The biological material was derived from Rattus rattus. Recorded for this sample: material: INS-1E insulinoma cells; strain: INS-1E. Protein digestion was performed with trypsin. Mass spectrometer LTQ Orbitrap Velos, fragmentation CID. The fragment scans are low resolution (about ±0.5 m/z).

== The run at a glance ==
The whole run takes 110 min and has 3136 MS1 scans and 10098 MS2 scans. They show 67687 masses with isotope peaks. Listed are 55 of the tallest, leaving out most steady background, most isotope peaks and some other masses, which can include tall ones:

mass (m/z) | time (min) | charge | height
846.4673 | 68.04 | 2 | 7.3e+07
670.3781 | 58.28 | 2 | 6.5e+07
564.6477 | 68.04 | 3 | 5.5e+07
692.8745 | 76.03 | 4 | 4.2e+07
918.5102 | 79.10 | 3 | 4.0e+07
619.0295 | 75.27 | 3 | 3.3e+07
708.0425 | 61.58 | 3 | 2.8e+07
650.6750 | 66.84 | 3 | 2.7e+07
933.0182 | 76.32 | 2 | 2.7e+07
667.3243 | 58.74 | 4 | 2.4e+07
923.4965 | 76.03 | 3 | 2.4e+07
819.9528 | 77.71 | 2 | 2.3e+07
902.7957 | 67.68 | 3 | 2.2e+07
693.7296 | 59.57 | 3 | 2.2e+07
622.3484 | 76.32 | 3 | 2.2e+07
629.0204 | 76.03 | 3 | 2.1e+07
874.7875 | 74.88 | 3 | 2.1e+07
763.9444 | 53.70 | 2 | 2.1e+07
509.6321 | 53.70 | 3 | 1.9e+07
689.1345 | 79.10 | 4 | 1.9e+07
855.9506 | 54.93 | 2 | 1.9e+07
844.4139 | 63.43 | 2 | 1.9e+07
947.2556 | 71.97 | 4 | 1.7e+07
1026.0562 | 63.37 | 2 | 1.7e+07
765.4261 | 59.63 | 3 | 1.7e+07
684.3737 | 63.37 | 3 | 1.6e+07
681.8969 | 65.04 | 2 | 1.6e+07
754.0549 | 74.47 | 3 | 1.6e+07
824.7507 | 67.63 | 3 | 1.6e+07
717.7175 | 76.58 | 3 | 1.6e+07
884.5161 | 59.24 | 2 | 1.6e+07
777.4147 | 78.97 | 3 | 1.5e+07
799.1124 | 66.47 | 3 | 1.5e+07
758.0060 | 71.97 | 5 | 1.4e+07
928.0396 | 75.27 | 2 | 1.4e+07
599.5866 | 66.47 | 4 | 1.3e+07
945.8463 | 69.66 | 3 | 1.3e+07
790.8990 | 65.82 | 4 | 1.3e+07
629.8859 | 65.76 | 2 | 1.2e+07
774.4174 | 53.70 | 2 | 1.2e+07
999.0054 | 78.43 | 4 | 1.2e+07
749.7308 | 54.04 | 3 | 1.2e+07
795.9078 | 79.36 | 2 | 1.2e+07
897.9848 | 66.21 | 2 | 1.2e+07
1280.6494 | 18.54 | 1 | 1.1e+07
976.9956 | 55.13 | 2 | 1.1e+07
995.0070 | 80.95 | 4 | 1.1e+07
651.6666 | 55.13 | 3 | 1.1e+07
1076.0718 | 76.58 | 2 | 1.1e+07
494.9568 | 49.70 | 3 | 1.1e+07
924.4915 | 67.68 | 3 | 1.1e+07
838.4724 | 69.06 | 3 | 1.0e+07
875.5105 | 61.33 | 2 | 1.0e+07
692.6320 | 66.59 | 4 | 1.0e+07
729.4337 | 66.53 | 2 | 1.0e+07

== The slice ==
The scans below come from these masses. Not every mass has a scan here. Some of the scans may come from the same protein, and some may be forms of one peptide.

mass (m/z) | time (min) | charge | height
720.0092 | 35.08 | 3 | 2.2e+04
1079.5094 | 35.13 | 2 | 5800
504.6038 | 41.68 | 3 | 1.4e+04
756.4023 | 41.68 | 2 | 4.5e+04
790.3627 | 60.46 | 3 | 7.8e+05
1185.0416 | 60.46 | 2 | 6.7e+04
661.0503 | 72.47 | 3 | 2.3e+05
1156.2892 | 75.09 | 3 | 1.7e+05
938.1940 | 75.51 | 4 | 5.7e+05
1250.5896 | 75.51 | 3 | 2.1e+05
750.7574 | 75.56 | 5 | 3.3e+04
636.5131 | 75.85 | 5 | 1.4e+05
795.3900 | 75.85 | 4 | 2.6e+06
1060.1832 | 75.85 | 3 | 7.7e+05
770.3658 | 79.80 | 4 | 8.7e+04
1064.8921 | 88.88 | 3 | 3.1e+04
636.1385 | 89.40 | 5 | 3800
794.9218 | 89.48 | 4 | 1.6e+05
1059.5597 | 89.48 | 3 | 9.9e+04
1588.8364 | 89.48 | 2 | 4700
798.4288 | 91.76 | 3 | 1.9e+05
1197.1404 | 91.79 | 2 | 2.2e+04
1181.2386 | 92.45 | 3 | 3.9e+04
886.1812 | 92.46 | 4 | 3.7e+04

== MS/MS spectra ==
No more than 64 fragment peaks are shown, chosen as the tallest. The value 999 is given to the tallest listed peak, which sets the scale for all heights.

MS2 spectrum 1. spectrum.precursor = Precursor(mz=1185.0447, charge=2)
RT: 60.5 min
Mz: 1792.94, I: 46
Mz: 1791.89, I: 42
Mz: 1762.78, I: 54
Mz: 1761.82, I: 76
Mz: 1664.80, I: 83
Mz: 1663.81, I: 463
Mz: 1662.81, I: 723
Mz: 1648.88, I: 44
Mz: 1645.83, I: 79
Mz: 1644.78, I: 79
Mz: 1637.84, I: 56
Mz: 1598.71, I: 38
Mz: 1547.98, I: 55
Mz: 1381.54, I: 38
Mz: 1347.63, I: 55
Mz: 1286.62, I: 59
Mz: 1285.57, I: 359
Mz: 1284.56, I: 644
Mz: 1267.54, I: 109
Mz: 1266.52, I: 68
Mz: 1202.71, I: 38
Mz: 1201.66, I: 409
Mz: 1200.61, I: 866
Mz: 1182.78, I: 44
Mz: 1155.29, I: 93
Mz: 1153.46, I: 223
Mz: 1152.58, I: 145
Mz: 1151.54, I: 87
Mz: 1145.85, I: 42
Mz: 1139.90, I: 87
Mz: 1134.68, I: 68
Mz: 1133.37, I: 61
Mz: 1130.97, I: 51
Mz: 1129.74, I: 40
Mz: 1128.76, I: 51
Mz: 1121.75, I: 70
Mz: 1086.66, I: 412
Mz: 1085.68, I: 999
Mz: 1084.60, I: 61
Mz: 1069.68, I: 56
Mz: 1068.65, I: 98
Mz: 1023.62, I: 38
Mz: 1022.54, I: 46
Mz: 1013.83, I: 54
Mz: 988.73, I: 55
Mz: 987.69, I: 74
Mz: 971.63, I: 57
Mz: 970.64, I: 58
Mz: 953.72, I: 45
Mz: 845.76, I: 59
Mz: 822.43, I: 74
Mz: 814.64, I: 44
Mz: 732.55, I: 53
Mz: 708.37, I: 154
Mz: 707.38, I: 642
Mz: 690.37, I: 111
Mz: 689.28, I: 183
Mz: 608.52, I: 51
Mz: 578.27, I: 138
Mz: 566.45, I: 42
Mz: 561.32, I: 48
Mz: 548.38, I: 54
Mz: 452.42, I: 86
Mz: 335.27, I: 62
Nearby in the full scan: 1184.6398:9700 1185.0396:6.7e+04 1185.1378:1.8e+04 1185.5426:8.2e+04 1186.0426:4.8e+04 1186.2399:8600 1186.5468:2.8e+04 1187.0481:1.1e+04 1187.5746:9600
Proposed peptide: [+304.2054]-FRYAQDDFSLDENEC[+57.0215]R [99%]
Source protein: Neuronal migration protein doublecortin (Dcx, Q9ESI7, Rattus norvegicus)
Fragment assignments:
b6+	1085.68
b7+	1200.61
b11+	1662.81
y10+	1284.56
y5+	707.38
b11+ isotope	1663.81
b6+ isotope	1086.66
b7+ isotope	1201.66
y10+ isotope	1285.57
y5-H2O+	689.28
y5+ isotope	708.37
y9-NH3+	1152.58
y4+	578.27
y10-NH3+	1267.54
b6-NH3+	1068.65
y9-H2O+	1151.54
b1+	452.42
b11-H2O+	1644.78
y14+	1761.82
y6+	822.43
y10-H2O+	1266.52
y2+	335.27
b5+	970.64
b6-NH3+ isotope	1069.68
b8+	1347.63
b10+	1547.98
y14+ isotope	1762.78
b2+	608.52
y4-NH3+	561.32
b12+ isotope	1792.94
y8+	1022.54
b7-H2O+	1182.78
a4+	814.64
b12+	1791.89
y8+ isotope	1023.62
y13+	1598.71
y11-H2O+	1381.54

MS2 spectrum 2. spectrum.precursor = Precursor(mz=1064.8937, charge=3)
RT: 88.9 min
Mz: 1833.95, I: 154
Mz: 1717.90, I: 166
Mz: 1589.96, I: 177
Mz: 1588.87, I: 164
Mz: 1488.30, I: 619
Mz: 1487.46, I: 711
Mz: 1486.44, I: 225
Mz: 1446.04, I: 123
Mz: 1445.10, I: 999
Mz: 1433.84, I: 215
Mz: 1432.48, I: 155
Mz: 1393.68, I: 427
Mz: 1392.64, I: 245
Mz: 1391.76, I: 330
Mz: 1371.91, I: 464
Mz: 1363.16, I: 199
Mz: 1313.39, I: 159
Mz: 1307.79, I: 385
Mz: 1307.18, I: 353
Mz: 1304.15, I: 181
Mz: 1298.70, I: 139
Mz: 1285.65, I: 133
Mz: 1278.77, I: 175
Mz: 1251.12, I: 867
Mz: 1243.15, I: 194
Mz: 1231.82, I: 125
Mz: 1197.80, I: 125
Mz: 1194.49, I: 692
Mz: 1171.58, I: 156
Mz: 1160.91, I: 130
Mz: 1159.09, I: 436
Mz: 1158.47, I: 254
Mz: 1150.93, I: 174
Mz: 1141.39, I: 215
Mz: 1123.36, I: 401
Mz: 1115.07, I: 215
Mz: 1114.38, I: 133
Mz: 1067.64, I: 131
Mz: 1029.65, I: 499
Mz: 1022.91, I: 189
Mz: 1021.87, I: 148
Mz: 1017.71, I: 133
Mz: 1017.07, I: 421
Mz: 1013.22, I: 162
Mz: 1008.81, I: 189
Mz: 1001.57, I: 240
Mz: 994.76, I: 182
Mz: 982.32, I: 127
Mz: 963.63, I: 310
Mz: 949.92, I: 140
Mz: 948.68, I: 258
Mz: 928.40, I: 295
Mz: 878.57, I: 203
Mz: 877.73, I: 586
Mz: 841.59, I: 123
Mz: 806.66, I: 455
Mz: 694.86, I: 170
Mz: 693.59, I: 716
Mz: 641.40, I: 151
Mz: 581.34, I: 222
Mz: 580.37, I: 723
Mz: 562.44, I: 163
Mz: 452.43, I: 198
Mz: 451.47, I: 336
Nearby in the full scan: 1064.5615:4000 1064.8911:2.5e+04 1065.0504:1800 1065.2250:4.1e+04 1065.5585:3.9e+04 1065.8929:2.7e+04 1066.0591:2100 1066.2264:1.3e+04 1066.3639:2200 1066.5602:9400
Proposed peptide: [+304.2054]-M[+31.9898]VYSTC[+57.0215]SLNPVEDEAVIAALLEK[+304.2054] [75%]
Source protein: tRNA (cytosine(34)-C(5))-methyltransferase (Nsun2, D4A3S8, Rattus norvegicus), if the peptide is right
Fragment assignments:
y2+	580.37
y3+	693.59
b19++	1194.49
y5+	877.73
b22++	1371.91
y4+	806.66
b15++	1017.07
b17++	1123.36
b21++	1307.18
y1+	451.47
y6+	948.68
y2+ isotope	581.34
y5+ isotope	878.57
b11+ isotope	1589.96
b8+	1278.77
b12+	1717.90
b11+	1588.87
y2-H2O+	562.44
b17-H2O++	1114.38
y8+	1160.91
y9+	1231.82

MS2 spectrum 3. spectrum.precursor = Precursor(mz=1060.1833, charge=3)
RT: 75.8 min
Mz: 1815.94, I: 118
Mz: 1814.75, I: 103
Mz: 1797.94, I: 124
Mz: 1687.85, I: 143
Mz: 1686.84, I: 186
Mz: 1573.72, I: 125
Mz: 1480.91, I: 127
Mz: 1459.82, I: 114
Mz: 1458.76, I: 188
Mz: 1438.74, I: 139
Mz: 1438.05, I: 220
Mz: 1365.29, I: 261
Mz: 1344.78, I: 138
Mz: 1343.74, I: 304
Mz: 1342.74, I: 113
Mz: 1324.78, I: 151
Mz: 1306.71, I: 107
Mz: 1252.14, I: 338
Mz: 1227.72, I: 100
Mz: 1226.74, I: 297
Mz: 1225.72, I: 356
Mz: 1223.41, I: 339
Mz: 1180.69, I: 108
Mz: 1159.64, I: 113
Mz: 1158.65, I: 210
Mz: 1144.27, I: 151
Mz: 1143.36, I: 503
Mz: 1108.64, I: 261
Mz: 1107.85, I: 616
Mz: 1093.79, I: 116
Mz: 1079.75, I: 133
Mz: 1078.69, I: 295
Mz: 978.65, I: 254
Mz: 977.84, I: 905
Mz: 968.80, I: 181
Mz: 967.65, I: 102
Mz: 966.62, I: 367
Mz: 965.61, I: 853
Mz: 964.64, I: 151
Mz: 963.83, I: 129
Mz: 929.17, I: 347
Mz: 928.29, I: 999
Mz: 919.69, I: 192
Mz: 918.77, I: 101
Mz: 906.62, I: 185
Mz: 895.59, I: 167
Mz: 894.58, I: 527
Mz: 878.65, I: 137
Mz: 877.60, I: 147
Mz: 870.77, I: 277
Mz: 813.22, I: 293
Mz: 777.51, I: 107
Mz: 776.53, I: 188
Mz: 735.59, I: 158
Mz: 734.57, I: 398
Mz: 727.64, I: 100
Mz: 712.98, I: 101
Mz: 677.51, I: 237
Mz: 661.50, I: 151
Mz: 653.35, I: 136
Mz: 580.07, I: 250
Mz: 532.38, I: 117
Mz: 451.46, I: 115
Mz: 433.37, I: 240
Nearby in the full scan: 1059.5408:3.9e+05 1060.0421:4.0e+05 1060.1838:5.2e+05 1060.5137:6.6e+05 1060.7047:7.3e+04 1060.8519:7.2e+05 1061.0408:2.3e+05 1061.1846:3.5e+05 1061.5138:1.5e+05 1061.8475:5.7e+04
Proposed peptide: [+304.2054]-QVTC[+57.0215]LHDFFGDDDVFIAC[+57.0215]GPEK[+304.2054] [99%]
Source protein: Neuronal migration protein doublecortin (Dcx, Q9ESI7, Rattus norvegicus)
Fragment assignments:
b13++	928.29
b14++	977.84
y6+	965.61
b16++	1107.85
y5+	894.58
b17++	1143.36
y4+	734.57
y6+ isotope	966.62
y8+	1225.72
b18++	1223.41
y8+ isotope	1226.74
y7+	1078.69
b11++	813.22
b12++	870.77
b7++	580.07
b1+	433.37
y3+	677.51
b7+	1158.65
b4-NH3+	776.53
b5+	906.62
y5+ isotope	895.59
y4+ isotope	735.59
y9+	1324.78
b8++	653.35
y7+ isotope	1079.75
b2+	532.38
y1+	451.46
b7+ isotope	1159.64
b4-NH3+ isotope	777.51
y9-H2O+	1306.71

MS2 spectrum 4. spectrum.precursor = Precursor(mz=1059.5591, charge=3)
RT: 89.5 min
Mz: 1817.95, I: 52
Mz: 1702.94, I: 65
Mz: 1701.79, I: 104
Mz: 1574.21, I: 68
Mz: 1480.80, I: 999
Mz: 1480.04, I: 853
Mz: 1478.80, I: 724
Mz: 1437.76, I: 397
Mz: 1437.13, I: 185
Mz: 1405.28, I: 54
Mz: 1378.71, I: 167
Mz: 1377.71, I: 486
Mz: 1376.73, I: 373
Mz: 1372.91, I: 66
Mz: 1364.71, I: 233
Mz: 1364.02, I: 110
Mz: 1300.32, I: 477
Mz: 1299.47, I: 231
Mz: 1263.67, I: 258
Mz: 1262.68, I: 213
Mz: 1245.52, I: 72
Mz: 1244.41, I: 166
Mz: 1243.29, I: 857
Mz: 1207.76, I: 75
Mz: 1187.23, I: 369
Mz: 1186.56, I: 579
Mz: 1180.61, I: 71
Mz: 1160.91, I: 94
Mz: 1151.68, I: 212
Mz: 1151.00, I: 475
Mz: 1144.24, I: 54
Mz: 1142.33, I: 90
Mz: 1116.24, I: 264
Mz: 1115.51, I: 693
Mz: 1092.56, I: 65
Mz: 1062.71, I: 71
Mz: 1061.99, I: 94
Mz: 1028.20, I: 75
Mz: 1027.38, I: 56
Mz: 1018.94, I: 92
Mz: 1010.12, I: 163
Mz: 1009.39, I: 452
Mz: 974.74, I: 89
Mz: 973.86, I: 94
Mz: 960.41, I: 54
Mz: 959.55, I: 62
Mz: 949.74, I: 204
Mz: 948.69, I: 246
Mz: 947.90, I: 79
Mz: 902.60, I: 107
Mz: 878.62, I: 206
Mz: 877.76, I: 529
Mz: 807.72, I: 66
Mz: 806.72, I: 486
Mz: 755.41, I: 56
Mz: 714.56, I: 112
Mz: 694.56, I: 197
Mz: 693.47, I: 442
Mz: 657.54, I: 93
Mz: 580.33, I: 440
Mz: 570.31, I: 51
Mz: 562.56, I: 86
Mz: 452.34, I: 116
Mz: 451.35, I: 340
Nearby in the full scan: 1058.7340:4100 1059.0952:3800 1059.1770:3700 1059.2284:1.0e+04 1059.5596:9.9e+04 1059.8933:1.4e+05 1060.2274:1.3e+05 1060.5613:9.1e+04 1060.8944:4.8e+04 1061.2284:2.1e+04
Proposed peptide: [+304.2054]-M[+15.9949]VYSTC[+57.0215]SLNPVEDEAVIAALLEK[+304.2054] [99%]
Source protein: tRNA (cytosine(34)-C(5))-methyltransferase (Nsun2, D4A3S8, Rattus norvegicus)
Fragment assignments:
b17++	1115.51
b19++	1186.56
y5+	877.76
y4+	806.72
b18++	1151.00
b15++	1009.39
y3+	693.47
y2+	580.33
b9+	1376.73
y1+	451.35
y6+	948.69
b21++	1299.47
b8+	1262.68
y5+ isotope	878.62
y3+ isotope	694.56
b3+	714.56
b22++	1364.02
b5+	902.60
b12+	1701.79
y8+	1160.91
b14++	973.86
b6+	1062.71
y4+ isotope	807.72
b12+ isotope	1702.94

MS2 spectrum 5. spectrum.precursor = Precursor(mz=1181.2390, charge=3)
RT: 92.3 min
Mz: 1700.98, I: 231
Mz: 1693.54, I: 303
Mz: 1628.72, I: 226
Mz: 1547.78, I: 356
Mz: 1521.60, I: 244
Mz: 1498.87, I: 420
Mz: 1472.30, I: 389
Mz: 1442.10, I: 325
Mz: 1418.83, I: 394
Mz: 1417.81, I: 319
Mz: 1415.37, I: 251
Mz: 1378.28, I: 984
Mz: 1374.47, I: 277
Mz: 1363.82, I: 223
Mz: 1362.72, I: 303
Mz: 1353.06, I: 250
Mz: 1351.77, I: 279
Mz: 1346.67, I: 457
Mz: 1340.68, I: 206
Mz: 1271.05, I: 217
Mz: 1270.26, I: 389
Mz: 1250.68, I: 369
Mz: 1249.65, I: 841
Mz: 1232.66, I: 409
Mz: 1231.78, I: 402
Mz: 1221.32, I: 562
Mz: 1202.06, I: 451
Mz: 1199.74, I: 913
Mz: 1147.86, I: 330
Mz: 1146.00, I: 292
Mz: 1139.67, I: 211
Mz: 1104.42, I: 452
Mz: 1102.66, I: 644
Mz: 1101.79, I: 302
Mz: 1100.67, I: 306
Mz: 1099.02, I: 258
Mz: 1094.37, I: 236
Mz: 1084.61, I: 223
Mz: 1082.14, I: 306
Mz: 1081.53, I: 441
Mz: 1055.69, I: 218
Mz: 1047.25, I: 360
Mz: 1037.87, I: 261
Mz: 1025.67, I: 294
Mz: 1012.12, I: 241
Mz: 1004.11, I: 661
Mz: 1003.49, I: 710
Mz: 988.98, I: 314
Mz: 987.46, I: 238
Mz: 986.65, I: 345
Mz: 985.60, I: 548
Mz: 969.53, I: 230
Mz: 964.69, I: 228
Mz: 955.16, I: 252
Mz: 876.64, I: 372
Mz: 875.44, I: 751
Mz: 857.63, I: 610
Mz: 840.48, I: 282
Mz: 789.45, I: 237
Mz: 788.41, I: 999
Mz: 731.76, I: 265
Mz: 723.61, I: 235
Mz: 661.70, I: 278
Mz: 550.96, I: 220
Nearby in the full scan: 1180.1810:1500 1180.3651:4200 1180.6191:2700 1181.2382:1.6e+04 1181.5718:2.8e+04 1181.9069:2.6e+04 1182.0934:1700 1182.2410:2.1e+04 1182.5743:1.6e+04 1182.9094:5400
Proposed peptide: [+304.2054]-LYYIGGEVFAEC[+57.0215]LSDSAIFVQSPNC[+57.0215]NQR [90%]
Source protein: Mothers against decapentaplegic homolog 3 (Smad3, P84025, Rattus norvegicus) (or a close relative)
Fragment assignments:
y6+	788.41
b8+	1199.74
y10+	1249.65
y7+	875.44
y8+	1003.49
y9+	1102.66
b4+	857.63
b9+	1346.67
b20++	1270.26
y10+ isotope	1250.68
b10+	1417.81
b7+	1100.67
y11+	1362.72
y6+ isotope	789.45
y9-H2O+	1084.61
y11+ isotope	1363.82
b7++	550.96

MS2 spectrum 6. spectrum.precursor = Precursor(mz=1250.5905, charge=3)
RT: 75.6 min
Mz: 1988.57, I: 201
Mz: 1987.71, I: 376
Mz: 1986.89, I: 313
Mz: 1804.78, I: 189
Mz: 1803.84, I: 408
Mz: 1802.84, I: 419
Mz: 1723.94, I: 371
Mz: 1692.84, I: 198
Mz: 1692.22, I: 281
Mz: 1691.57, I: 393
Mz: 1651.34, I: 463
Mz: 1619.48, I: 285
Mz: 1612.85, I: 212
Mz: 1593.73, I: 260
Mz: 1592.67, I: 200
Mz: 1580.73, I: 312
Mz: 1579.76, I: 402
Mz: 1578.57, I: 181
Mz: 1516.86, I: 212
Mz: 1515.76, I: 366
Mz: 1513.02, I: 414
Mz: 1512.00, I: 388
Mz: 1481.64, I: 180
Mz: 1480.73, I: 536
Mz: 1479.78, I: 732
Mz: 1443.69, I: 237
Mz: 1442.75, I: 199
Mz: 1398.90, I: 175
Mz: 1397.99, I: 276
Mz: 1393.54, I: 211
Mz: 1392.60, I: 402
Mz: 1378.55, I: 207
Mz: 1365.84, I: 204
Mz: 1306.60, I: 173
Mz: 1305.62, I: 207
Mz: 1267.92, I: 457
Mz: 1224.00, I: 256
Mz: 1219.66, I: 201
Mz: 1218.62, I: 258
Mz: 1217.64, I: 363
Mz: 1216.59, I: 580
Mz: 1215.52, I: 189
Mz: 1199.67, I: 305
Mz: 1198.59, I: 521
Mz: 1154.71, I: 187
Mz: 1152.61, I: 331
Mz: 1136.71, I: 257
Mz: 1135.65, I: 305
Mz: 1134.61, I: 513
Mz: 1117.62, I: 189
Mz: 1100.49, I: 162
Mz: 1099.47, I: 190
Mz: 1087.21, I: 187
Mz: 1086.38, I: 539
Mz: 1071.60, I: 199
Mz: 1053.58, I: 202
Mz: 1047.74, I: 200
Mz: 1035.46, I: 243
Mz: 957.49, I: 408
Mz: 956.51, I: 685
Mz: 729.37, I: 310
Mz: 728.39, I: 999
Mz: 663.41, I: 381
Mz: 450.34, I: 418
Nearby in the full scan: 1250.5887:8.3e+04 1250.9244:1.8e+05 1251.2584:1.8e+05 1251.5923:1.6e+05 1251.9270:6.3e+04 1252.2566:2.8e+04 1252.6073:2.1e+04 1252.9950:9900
Proposed peptide: [+304.2054]-SAAEM[+15.9949]YGSVPEHPSPSPLLSSSFDLDYDFQR [99%]
Source protein: Heterogeneous nuclear ribonucleoprotein C, isoform CRA_a (Hnrnpc, A6KEG3, Rattus norvegicus)
Fragment assignments:
y5+	728.39
y12+	1479.78
y7+	956.51
b9+	1216.59
y19++	1086.38
y12+ isotope	1480.73
b9-H2O+	1198.59
y22++	1267.92
y15+	1802.84
y3+	450.34
y7+ isotope	957.49
y15+ isotope	1803.84
y11+	1392.60
b12+	1579.76
b26++	1512.00
b4+	663.41
y17+ isotope	1987.71
b9+ isotope	1217.64
y17+	1986.89
b12+ isotope	1580.73
y5+ isotope	729.37
b9-H2O+ isotope	1199.67
b24++	1397.99
b27++	1593.73
y9+	1218.62
y11+ isotope	1393.54
y10+	1305.62
y8-H2O+	1053.58
y9+ isotope	1219.66
y13+	1592.67
y8+	1071.60
b11+	1442.75
b8-H2O+	1099.47
b8+	1117.62
y20++	1154.71
y10+ isotope	1306.60
b8-H2O+ isotope	1100.49

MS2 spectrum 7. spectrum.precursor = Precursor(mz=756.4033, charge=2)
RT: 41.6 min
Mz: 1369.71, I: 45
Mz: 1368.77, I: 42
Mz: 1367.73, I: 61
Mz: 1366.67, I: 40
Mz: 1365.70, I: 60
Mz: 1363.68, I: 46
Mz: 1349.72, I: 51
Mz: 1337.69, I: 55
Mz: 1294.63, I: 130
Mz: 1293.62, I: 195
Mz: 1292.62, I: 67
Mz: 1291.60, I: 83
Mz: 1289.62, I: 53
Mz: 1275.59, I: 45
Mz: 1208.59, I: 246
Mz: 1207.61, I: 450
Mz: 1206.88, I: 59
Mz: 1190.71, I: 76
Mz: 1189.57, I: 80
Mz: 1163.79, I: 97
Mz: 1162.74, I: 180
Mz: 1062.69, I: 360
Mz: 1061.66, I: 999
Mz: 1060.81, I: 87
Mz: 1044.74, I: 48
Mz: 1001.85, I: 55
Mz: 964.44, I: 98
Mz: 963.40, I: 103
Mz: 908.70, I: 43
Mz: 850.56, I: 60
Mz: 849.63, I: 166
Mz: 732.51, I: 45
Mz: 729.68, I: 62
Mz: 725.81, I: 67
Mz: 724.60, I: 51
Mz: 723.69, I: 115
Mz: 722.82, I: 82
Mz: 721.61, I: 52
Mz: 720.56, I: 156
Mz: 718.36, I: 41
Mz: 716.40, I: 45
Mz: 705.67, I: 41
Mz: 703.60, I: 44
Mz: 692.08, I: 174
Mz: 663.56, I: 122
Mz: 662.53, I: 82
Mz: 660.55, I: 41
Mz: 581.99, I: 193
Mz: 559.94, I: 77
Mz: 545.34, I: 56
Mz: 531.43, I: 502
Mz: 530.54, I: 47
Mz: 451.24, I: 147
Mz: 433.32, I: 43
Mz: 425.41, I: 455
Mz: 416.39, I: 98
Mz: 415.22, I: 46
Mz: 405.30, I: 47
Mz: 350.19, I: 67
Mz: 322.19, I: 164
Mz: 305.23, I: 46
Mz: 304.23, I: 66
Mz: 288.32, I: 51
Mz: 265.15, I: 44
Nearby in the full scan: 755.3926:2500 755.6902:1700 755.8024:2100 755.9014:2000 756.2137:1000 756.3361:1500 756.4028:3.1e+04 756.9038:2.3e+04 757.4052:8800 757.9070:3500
Proposed peptide: [+42.0106]-SGYTPDEK[+304.2054]LR [99%]
Source protein: NADH dehydrogenase [ubiquinone] 1 beta subcomplex subunit 6 (Ndufb6, A6IIR1, Rattus norvegicus)
Fragment assignments:
y6+	1061.66
y6++	531.43
b8-NH3+	1207.61
y6+ isotope	1062.69
b8-NH3+ isotope	1208.59
y7++	581.99
y7+	1162.74
y9++	692.08
y4+	849.63
a3+	322.19
y3+	720.56
b4+	451.24
y8++	663.56
y7+ isotope	1163.79
b3+	350.19
y4+ isotope	850.56
y9-NH3+	1365.70
b9+	1337.69
y3+ isotope	721.61
y2+	288.32
y6-NH3+	1044.74
y3-NH3+	703.60
b4-H2O+	433.32
y9-NH3+ isotope	1366.67

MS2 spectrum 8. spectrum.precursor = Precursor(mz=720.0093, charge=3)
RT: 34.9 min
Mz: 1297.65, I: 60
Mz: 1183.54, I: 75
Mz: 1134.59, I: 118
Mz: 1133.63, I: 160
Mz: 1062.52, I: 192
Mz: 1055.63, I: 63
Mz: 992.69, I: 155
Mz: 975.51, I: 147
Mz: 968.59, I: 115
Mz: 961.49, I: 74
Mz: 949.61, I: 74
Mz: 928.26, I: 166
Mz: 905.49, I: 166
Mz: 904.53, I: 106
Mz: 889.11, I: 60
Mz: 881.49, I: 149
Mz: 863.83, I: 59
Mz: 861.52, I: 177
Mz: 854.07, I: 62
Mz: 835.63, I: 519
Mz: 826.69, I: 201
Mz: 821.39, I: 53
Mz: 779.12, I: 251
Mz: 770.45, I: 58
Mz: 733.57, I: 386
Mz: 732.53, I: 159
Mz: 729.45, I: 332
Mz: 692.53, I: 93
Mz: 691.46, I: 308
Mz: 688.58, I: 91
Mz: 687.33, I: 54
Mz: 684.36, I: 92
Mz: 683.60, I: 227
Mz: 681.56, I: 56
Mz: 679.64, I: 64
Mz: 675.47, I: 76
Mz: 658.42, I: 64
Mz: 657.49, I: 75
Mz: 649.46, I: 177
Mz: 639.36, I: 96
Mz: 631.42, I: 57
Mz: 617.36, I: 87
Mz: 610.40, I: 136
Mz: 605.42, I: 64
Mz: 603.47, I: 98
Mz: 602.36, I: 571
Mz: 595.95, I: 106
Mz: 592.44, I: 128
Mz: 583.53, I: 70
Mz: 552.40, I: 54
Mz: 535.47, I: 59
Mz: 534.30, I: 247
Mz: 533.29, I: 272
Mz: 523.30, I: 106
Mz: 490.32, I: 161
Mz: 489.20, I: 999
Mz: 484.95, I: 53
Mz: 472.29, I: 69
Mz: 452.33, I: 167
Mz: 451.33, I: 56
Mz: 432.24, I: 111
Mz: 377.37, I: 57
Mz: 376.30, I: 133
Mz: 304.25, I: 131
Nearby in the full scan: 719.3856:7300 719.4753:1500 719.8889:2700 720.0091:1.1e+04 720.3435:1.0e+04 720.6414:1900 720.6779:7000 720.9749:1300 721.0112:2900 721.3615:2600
Proposed peptide: [+304.2054]-M[+15.9949]ASVN[+0.9840]GSSQNC[+57.0215]VLGQER [95%]
Source protein: Exportin-6 (Xpo6, A6I931, Rattus norvegicus)
Fragment assignments:
y4+	489.20
y5+	602.36
b13++	835.63
b11++	729.45
b4-H2O+	691.46
b12++	779.12
b13-H2O++	826.69
y7+	861.52
b10++	649.46
b1+	452.33
b15++	928.26
y4+ isotope	490.32
b16++	992.69
b6+	881.49
y8+	975.51
b3+	610.40
y2+	304.25
b9++ or b3-H2O+	592.44
b7+	968.59
y3+	432.24
y10++	595.95
b2+	523.30
y5+ isotope	603.47
y11++	639.36
b4-H2O+ isotope	692.53
b9+	1183.54
b9-H2O++	583.53
y4-NH3+	472.29
b8+	1055.63
y16++	854.07
b10+	1297.65
y9++	552.40

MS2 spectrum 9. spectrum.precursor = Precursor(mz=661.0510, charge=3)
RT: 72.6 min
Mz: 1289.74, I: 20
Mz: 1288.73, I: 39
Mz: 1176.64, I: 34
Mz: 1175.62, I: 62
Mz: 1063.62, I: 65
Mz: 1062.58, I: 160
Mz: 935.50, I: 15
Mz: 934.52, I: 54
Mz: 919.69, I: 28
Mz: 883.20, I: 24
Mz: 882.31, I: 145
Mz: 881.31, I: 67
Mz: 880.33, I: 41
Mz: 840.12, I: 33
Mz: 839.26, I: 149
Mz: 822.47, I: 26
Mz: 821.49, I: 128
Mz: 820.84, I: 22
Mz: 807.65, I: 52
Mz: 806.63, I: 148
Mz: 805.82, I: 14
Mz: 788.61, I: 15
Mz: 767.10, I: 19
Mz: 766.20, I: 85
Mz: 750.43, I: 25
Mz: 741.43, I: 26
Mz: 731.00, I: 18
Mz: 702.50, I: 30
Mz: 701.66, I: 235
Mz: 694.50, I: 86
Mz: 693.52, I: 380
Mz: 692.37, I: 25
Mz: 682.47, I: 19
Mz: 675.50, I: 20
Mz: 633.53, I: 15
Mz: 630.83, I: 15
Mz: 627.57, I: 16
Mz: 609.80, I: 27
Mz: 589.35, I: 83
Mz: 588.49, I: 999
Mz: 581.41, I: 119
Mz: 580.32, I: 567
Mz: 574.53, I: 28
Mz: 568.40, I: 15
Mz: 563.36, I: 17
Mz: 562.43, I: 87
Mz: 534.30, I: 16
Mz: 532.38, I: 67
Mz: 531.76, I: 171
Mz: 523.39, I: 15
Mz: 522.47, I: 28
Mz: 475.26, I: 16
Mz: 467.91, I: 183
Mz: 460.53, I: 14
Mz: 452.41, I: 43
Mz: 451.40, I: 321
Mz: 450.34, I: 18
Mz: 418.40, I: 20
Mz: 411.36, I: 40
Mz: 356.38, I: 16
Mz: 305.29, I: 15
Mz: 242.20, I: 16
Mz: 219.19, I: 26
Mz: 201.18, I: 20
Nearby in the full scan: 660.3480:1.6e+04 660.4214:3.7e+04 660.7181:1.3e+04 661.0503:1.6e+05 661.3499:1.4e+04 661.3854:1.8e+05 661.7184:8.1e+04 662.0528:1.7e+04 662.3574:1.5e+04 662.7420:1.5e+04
Proposed peptide: [+304.2054]-DNSEALQILLEK[+304.2054] [99%]
Source protein: Transient receptor potential cation channel subfamily A member 1 (Trpa1, Q6RI86, Rattus norvegicus)
Fragment assignments:
b8++	588.49
y2+	580.32
y3+	693.52
y1+	451.40
b10++	701.66
b6++	467.91
b7++	531.76
b7+	1062.58
y4+	806.63
b5+	821.49
y2+ isotope	581.41
y2-H2O+	562.43
y3+ isotope	694.50
b11++	766.20
b7+ isotope	1063.62
b8+	1175.62
b6+	934.52
y4+ isotope	807.65
y1+ isotope	452.41
b9+	1288.73
b8+ isotope	1176.64
y5+	919.69
b5+ isotope	822.47
b4+	750.43
b10-H2O++	692.37
b9+ isotope	1289.74
y2-H2O+ isotope	563.36
b2+	534.30
b6+ isotope	935.50

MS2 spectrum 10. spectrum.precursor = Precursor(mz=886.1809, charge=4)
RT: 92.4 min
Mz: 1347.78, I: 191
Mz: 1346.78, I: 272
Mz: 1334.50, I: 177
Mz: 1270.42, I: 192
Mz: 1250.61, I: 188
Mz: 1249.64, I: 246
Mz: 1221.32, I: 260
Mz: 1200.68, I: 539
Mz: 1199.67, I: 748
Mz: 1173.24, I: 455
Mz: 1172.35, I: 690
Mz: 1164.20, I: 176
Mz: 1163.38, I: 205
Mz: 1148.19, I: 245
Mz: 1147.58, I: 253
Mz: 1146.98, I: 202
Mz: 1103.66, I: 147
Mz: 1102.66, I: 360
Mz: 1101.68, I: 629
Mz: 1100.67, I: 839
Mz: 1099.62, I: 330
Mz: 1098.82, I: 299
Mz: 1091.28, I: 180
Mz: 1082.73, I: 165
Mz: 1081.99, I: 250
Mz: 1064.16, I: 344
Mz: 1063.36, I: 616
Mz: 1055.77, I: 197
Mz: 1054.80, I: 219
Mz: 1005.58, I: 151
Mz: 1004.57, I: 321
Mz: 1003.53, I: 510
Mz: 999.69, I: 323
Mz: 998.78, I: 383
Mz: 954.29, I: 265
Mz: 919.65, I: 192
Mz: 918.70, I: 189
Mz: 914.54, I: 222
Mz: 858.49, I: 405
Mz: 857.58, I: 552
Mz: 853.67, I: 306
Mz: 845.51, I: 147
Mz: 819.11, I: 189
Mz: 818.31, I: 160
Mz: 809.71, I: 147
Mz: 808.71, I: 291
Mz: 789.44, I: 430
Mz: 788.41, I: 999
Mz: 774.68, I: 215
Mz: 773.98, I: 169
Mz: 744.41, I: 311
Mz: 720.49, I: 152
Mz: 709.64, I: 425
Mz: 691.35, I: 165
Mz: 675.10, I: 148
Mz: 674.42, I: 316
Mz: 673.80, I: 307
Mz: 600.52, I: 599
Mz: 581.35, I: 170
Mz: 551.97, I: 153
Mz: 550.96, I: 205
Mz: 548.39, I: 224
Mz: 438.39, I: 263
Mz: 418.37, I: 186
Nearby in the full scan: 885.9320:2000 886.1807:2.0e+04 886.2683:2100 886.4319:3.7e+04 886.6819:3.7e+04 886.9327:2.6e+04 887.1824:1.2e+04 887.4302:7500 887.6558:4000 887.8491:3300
The same neutral mass as scan 5, at another charge and at about the same time. Recurring here: that scan's b4+, b7+, b8+, b9+, b20++, y6+, y8+ and y10+.
Proposed peptide: [+304.2054]-LYYIGGEVFAEC[+57.0215]LSDSAIFVQSPNC[+57.0215]NQR [99%]
Source protein: Mothers against decapentaplegic homolog 3 (Smad3, P84025, Rattus norvegicus) (or a close relative)
Fragment assignments:
y6+	788.41
b7+	1100.67
b8+	1199.67
y20++	1172.35
b7+ isotope	1101.68
y18++	1063.36
b4+	857.58
b8+ isotope	1200.68
y8+	1003.53
y6+ isotope	789.44
y17++	998.78
y8+ isotope	1004.57
b3+	744.41
y19++	1098.82
b9+	1346.78
b14++	954.29
y7++	438.39
y10+	1249.64
b5+	914.54
b20++	1270.42
b9+ isotope	1347.78
y16++	918.70
y10+ isotope	1250.61
b1+	418.37
b2+	581.35
y5+	691.35
b7-H2O+	1082.73
y14++	818.31

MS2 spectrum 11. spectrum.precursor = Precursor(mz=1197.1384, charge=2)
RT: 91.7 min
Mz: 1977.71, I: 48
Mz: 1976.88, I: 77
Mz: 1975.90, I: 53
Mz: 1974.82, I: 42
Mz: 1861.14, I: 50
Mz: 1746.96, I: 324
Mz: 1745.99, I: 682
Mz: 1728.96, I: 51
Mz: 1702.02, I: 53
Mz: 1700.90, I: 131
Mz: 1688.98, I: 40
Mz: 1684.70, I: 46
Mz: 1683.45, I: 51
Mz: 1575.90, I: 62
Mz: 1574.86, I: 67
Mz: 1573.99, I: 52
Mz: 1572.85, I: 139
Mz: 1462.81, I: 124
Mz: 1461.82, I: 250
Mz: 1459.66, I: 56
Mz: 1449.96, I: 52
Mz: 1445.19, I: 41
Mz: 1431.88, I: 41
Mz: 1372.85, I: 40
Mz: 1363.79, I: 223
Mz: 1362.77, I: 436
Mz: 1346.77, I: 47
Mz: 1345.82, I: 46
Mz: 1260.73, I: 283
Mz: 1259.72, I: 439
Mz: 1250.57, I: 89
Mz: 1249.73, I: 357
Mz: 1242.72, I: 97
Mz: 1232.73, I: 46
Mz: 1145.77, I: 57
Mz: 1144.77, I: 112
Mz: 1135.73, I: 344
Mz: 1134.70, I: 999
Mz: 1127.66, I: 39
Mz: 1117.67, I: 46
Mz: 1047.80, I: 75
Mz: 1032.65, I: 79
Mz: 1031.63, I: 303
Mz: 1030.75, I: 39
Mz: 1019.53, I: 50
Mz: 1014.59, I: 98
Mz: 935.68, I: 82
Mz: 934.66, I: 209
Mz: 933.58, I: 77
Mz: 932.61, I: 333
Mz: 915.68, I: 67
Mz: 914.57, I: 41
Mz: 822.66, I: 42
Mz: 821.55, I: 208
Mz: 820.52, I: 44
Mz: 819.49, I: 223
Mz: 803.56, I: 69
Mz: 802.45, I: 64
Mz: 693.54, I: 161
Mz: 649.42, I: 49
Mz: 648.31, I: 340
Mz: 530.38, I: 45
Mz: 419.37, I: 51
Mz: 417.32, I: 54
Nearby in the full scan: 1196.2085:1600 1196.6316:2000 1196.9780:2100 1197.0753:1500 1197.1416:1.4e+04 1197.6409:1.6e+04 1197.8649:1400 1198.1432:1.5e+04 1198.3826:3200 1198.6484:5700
Proposed peptide: [+304.2054]-NNDGNLVIDSLLQYINQR [99%]
Source protein: Mesoderm-specific transcript homolog protein (Mest, Q6P5P5, Rattus norvegicus)
Fragment assignments:
y9+	1134.70
y15+	1745.99
b9+	1259.72
y11+	1362.77
y10+	1249.73
y9+ isotope	1135.73
b3+	648.31
b6+	932.61
y15+ isotope	1746.96
b7+	1031.63
b9+ isotope	1260.73
y12+	1461.82
b5+	819.49
y11+ isotope	1363.79
y7+	934.66
y6+	821.55
y5+	693.54
b12+	1572.85
b13+	1700.90
y12+ isotope	1462.81
b8+	1144.77
b7-NH3+	1014.59
b9-NH3+	1242.72
y10+ isotope	1250.57
y7+ isotope	935.68
b7+ isotope	1032.65
b6+ isotope	933.58
y8+	1047.80
y6-H2O+	803.56
y13+	1574.86
b6-NH3+	915.68
b5-NH3+	802.45
y13+ isotope	1575.90
b8+ isotope	1145.77
b11+	1459.66
y3+	417.32
b13+ isotope	1702.02
b12+ isotope	1573.99
b1+	419.37
y15-NH3+	1728.96
y16+	1861.14
b3+ isotope	649.42
b10+	1346.77
y11-NH3+	1345.82
y10-NH3+	1232.73
y9-NH3+	1117.67
y4+	530.38
b5+ isotope	820.52
y6+ isotope	822.66
b6-H2O+	914.57
a11+	1431.88
y14+	1688.98
y8-NH3+	1030.75
b8-NH3+	1127.66

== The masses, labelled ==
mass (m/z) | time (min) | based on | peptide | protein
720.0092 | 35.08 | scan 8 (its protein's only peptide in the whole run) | [+304.2054]-M[+15.9949]ASVN[+0.9840]GSSQNC[+57.0215]VLGQER | Xpo6 (rests on one peptide)
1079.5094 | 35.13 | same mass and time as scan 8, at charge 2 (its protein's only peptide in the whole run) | [+304.2054]-M[+15.9949]ASVN[+0.9840]GSSQNC[+57.0215]VLGQER | Xpo6 (rests on one peptide)
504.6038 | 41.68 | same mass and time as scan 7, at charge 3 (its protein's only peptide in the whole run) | [+42.0106]-SGYTPDEK[+304.2054]LR | Ndufb6 (rests on one peptide)
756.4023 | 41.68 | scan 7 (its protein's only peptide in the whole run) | [+42.0106]-SGYTPDEK[+304.2054]LR | Ndufb6 (rests on one peptide)
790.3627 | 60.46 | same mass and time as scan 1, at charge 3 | [+304.2054]-FRYAQDDFSLDENEC[+57.0215]R | Dcx
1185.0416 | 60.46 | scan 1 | [+304.2054]-FRYAQDDFSLDENEC[+57.0215]R | Dcx
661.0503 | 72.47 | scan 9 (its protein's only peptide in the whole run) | [+304.2054]-DNSEALQILLEK[+304.2054] | Trpa1 (rests on one peptide)
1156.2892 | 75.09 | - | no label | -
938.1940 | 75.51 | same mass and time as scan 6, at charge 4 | [+304.2054]-SAAEM[+15.9949]YGSVPEHPSPSPLLSSSFDLDYDFQR | Hnrnpc
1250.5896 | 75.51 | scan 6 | [+304.2054]-SAAEM[+15.9949]YGSVPEHPSPSPLLSSSFDLDYDFQR | Hnrnpc
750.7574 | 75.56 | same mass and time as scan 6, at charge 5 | [+304.2054]-SAAEM[+15.9949]YGSVPEHPSPSPLLSSSFDLDYDFQR | Hnrnpc
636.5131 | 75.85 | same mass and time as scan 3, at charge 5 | [+304.2054]-QVTC[+57.0215]LHDFFGDDDVFIAC[+57.0215]GPEK[+304.2054] | Dcx
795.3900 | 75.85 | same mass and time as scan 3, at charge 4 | [+304.2054]-QVTC[+57.0215]LHDFFGDDDVFIAC[+57.0215]GPEK[+304.2054] | Dcx
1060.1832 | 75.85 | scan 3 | [+304.2054]-QVTC[+57.0215]LHDFFGDDDVFIAC[+57.0215]GPEK[+304.2054] | Dcx
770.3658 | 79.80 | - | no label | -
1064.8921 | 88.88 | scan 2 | [+304.2054]-M[+31.9898]VYSTC[+57.0215]SLNPVEDEAVIAALLEK[+304.2054] (uncertain) | Nsun2, if the peptide is right
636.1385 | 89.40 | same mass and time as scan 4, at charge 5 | [+304.2054]-M[+15.9949]VYSTC[+57.0215]SLNPVEDEAVIAALLEK[+304.2054] | Nsun2
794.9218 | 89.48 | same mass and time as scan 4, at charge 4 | [+304.2054]-M[+15.9949]VYSTC[+57.0215]SLNPVEDEAVIAALLEK[+304.2054] | Nsun2
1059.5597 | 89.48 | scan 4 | [+304.2054]-M[+15.9949]VYSTC[+57.0215]SLNPVEDEAVIAALLEK[+304.2054] | Nsun2
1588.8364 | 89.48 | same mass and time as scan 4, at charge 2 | [+304.2054]-M[+15.9949]VYSTC[+57.0215]SLNPVEDEAVIAALLEK[+304.2054] | Nsun2
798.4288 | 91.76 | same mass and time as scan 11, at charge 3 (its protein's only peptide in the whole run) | [+304.2054]-NNDGNLVIDSLLQYINQR | Mest (rests on one peptide)
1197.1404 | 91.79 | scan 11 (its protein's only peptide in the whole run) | [+304.2054]-NNDGNLVIDSLLQYINQR | Mest (rests on one peptide)
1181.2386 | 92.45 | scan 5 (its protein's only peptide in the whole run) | [+304.2054]-LYYIGGEVFAEC[+57.0215]LSDSAIFVQSPNC[+57.0215]NQR | Smad3 (or a close relative) (rests on one peptide)
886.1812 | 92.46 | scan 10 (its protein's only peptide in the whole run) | [+304.2054]-LYYIGGEVFAEC[+57.0215]LSDSAIFVQSPNC[+57.0215]NQR | Smad3 (or a close relative) (rests on one peptide)

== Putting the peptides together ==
- Scans 1 and 3: 2 peptides of Neuronal migration protein doublecortin (Dcx, Q9ESI7, Rattus norvegicus). These scans cover residues 235-272 of its 365 residues.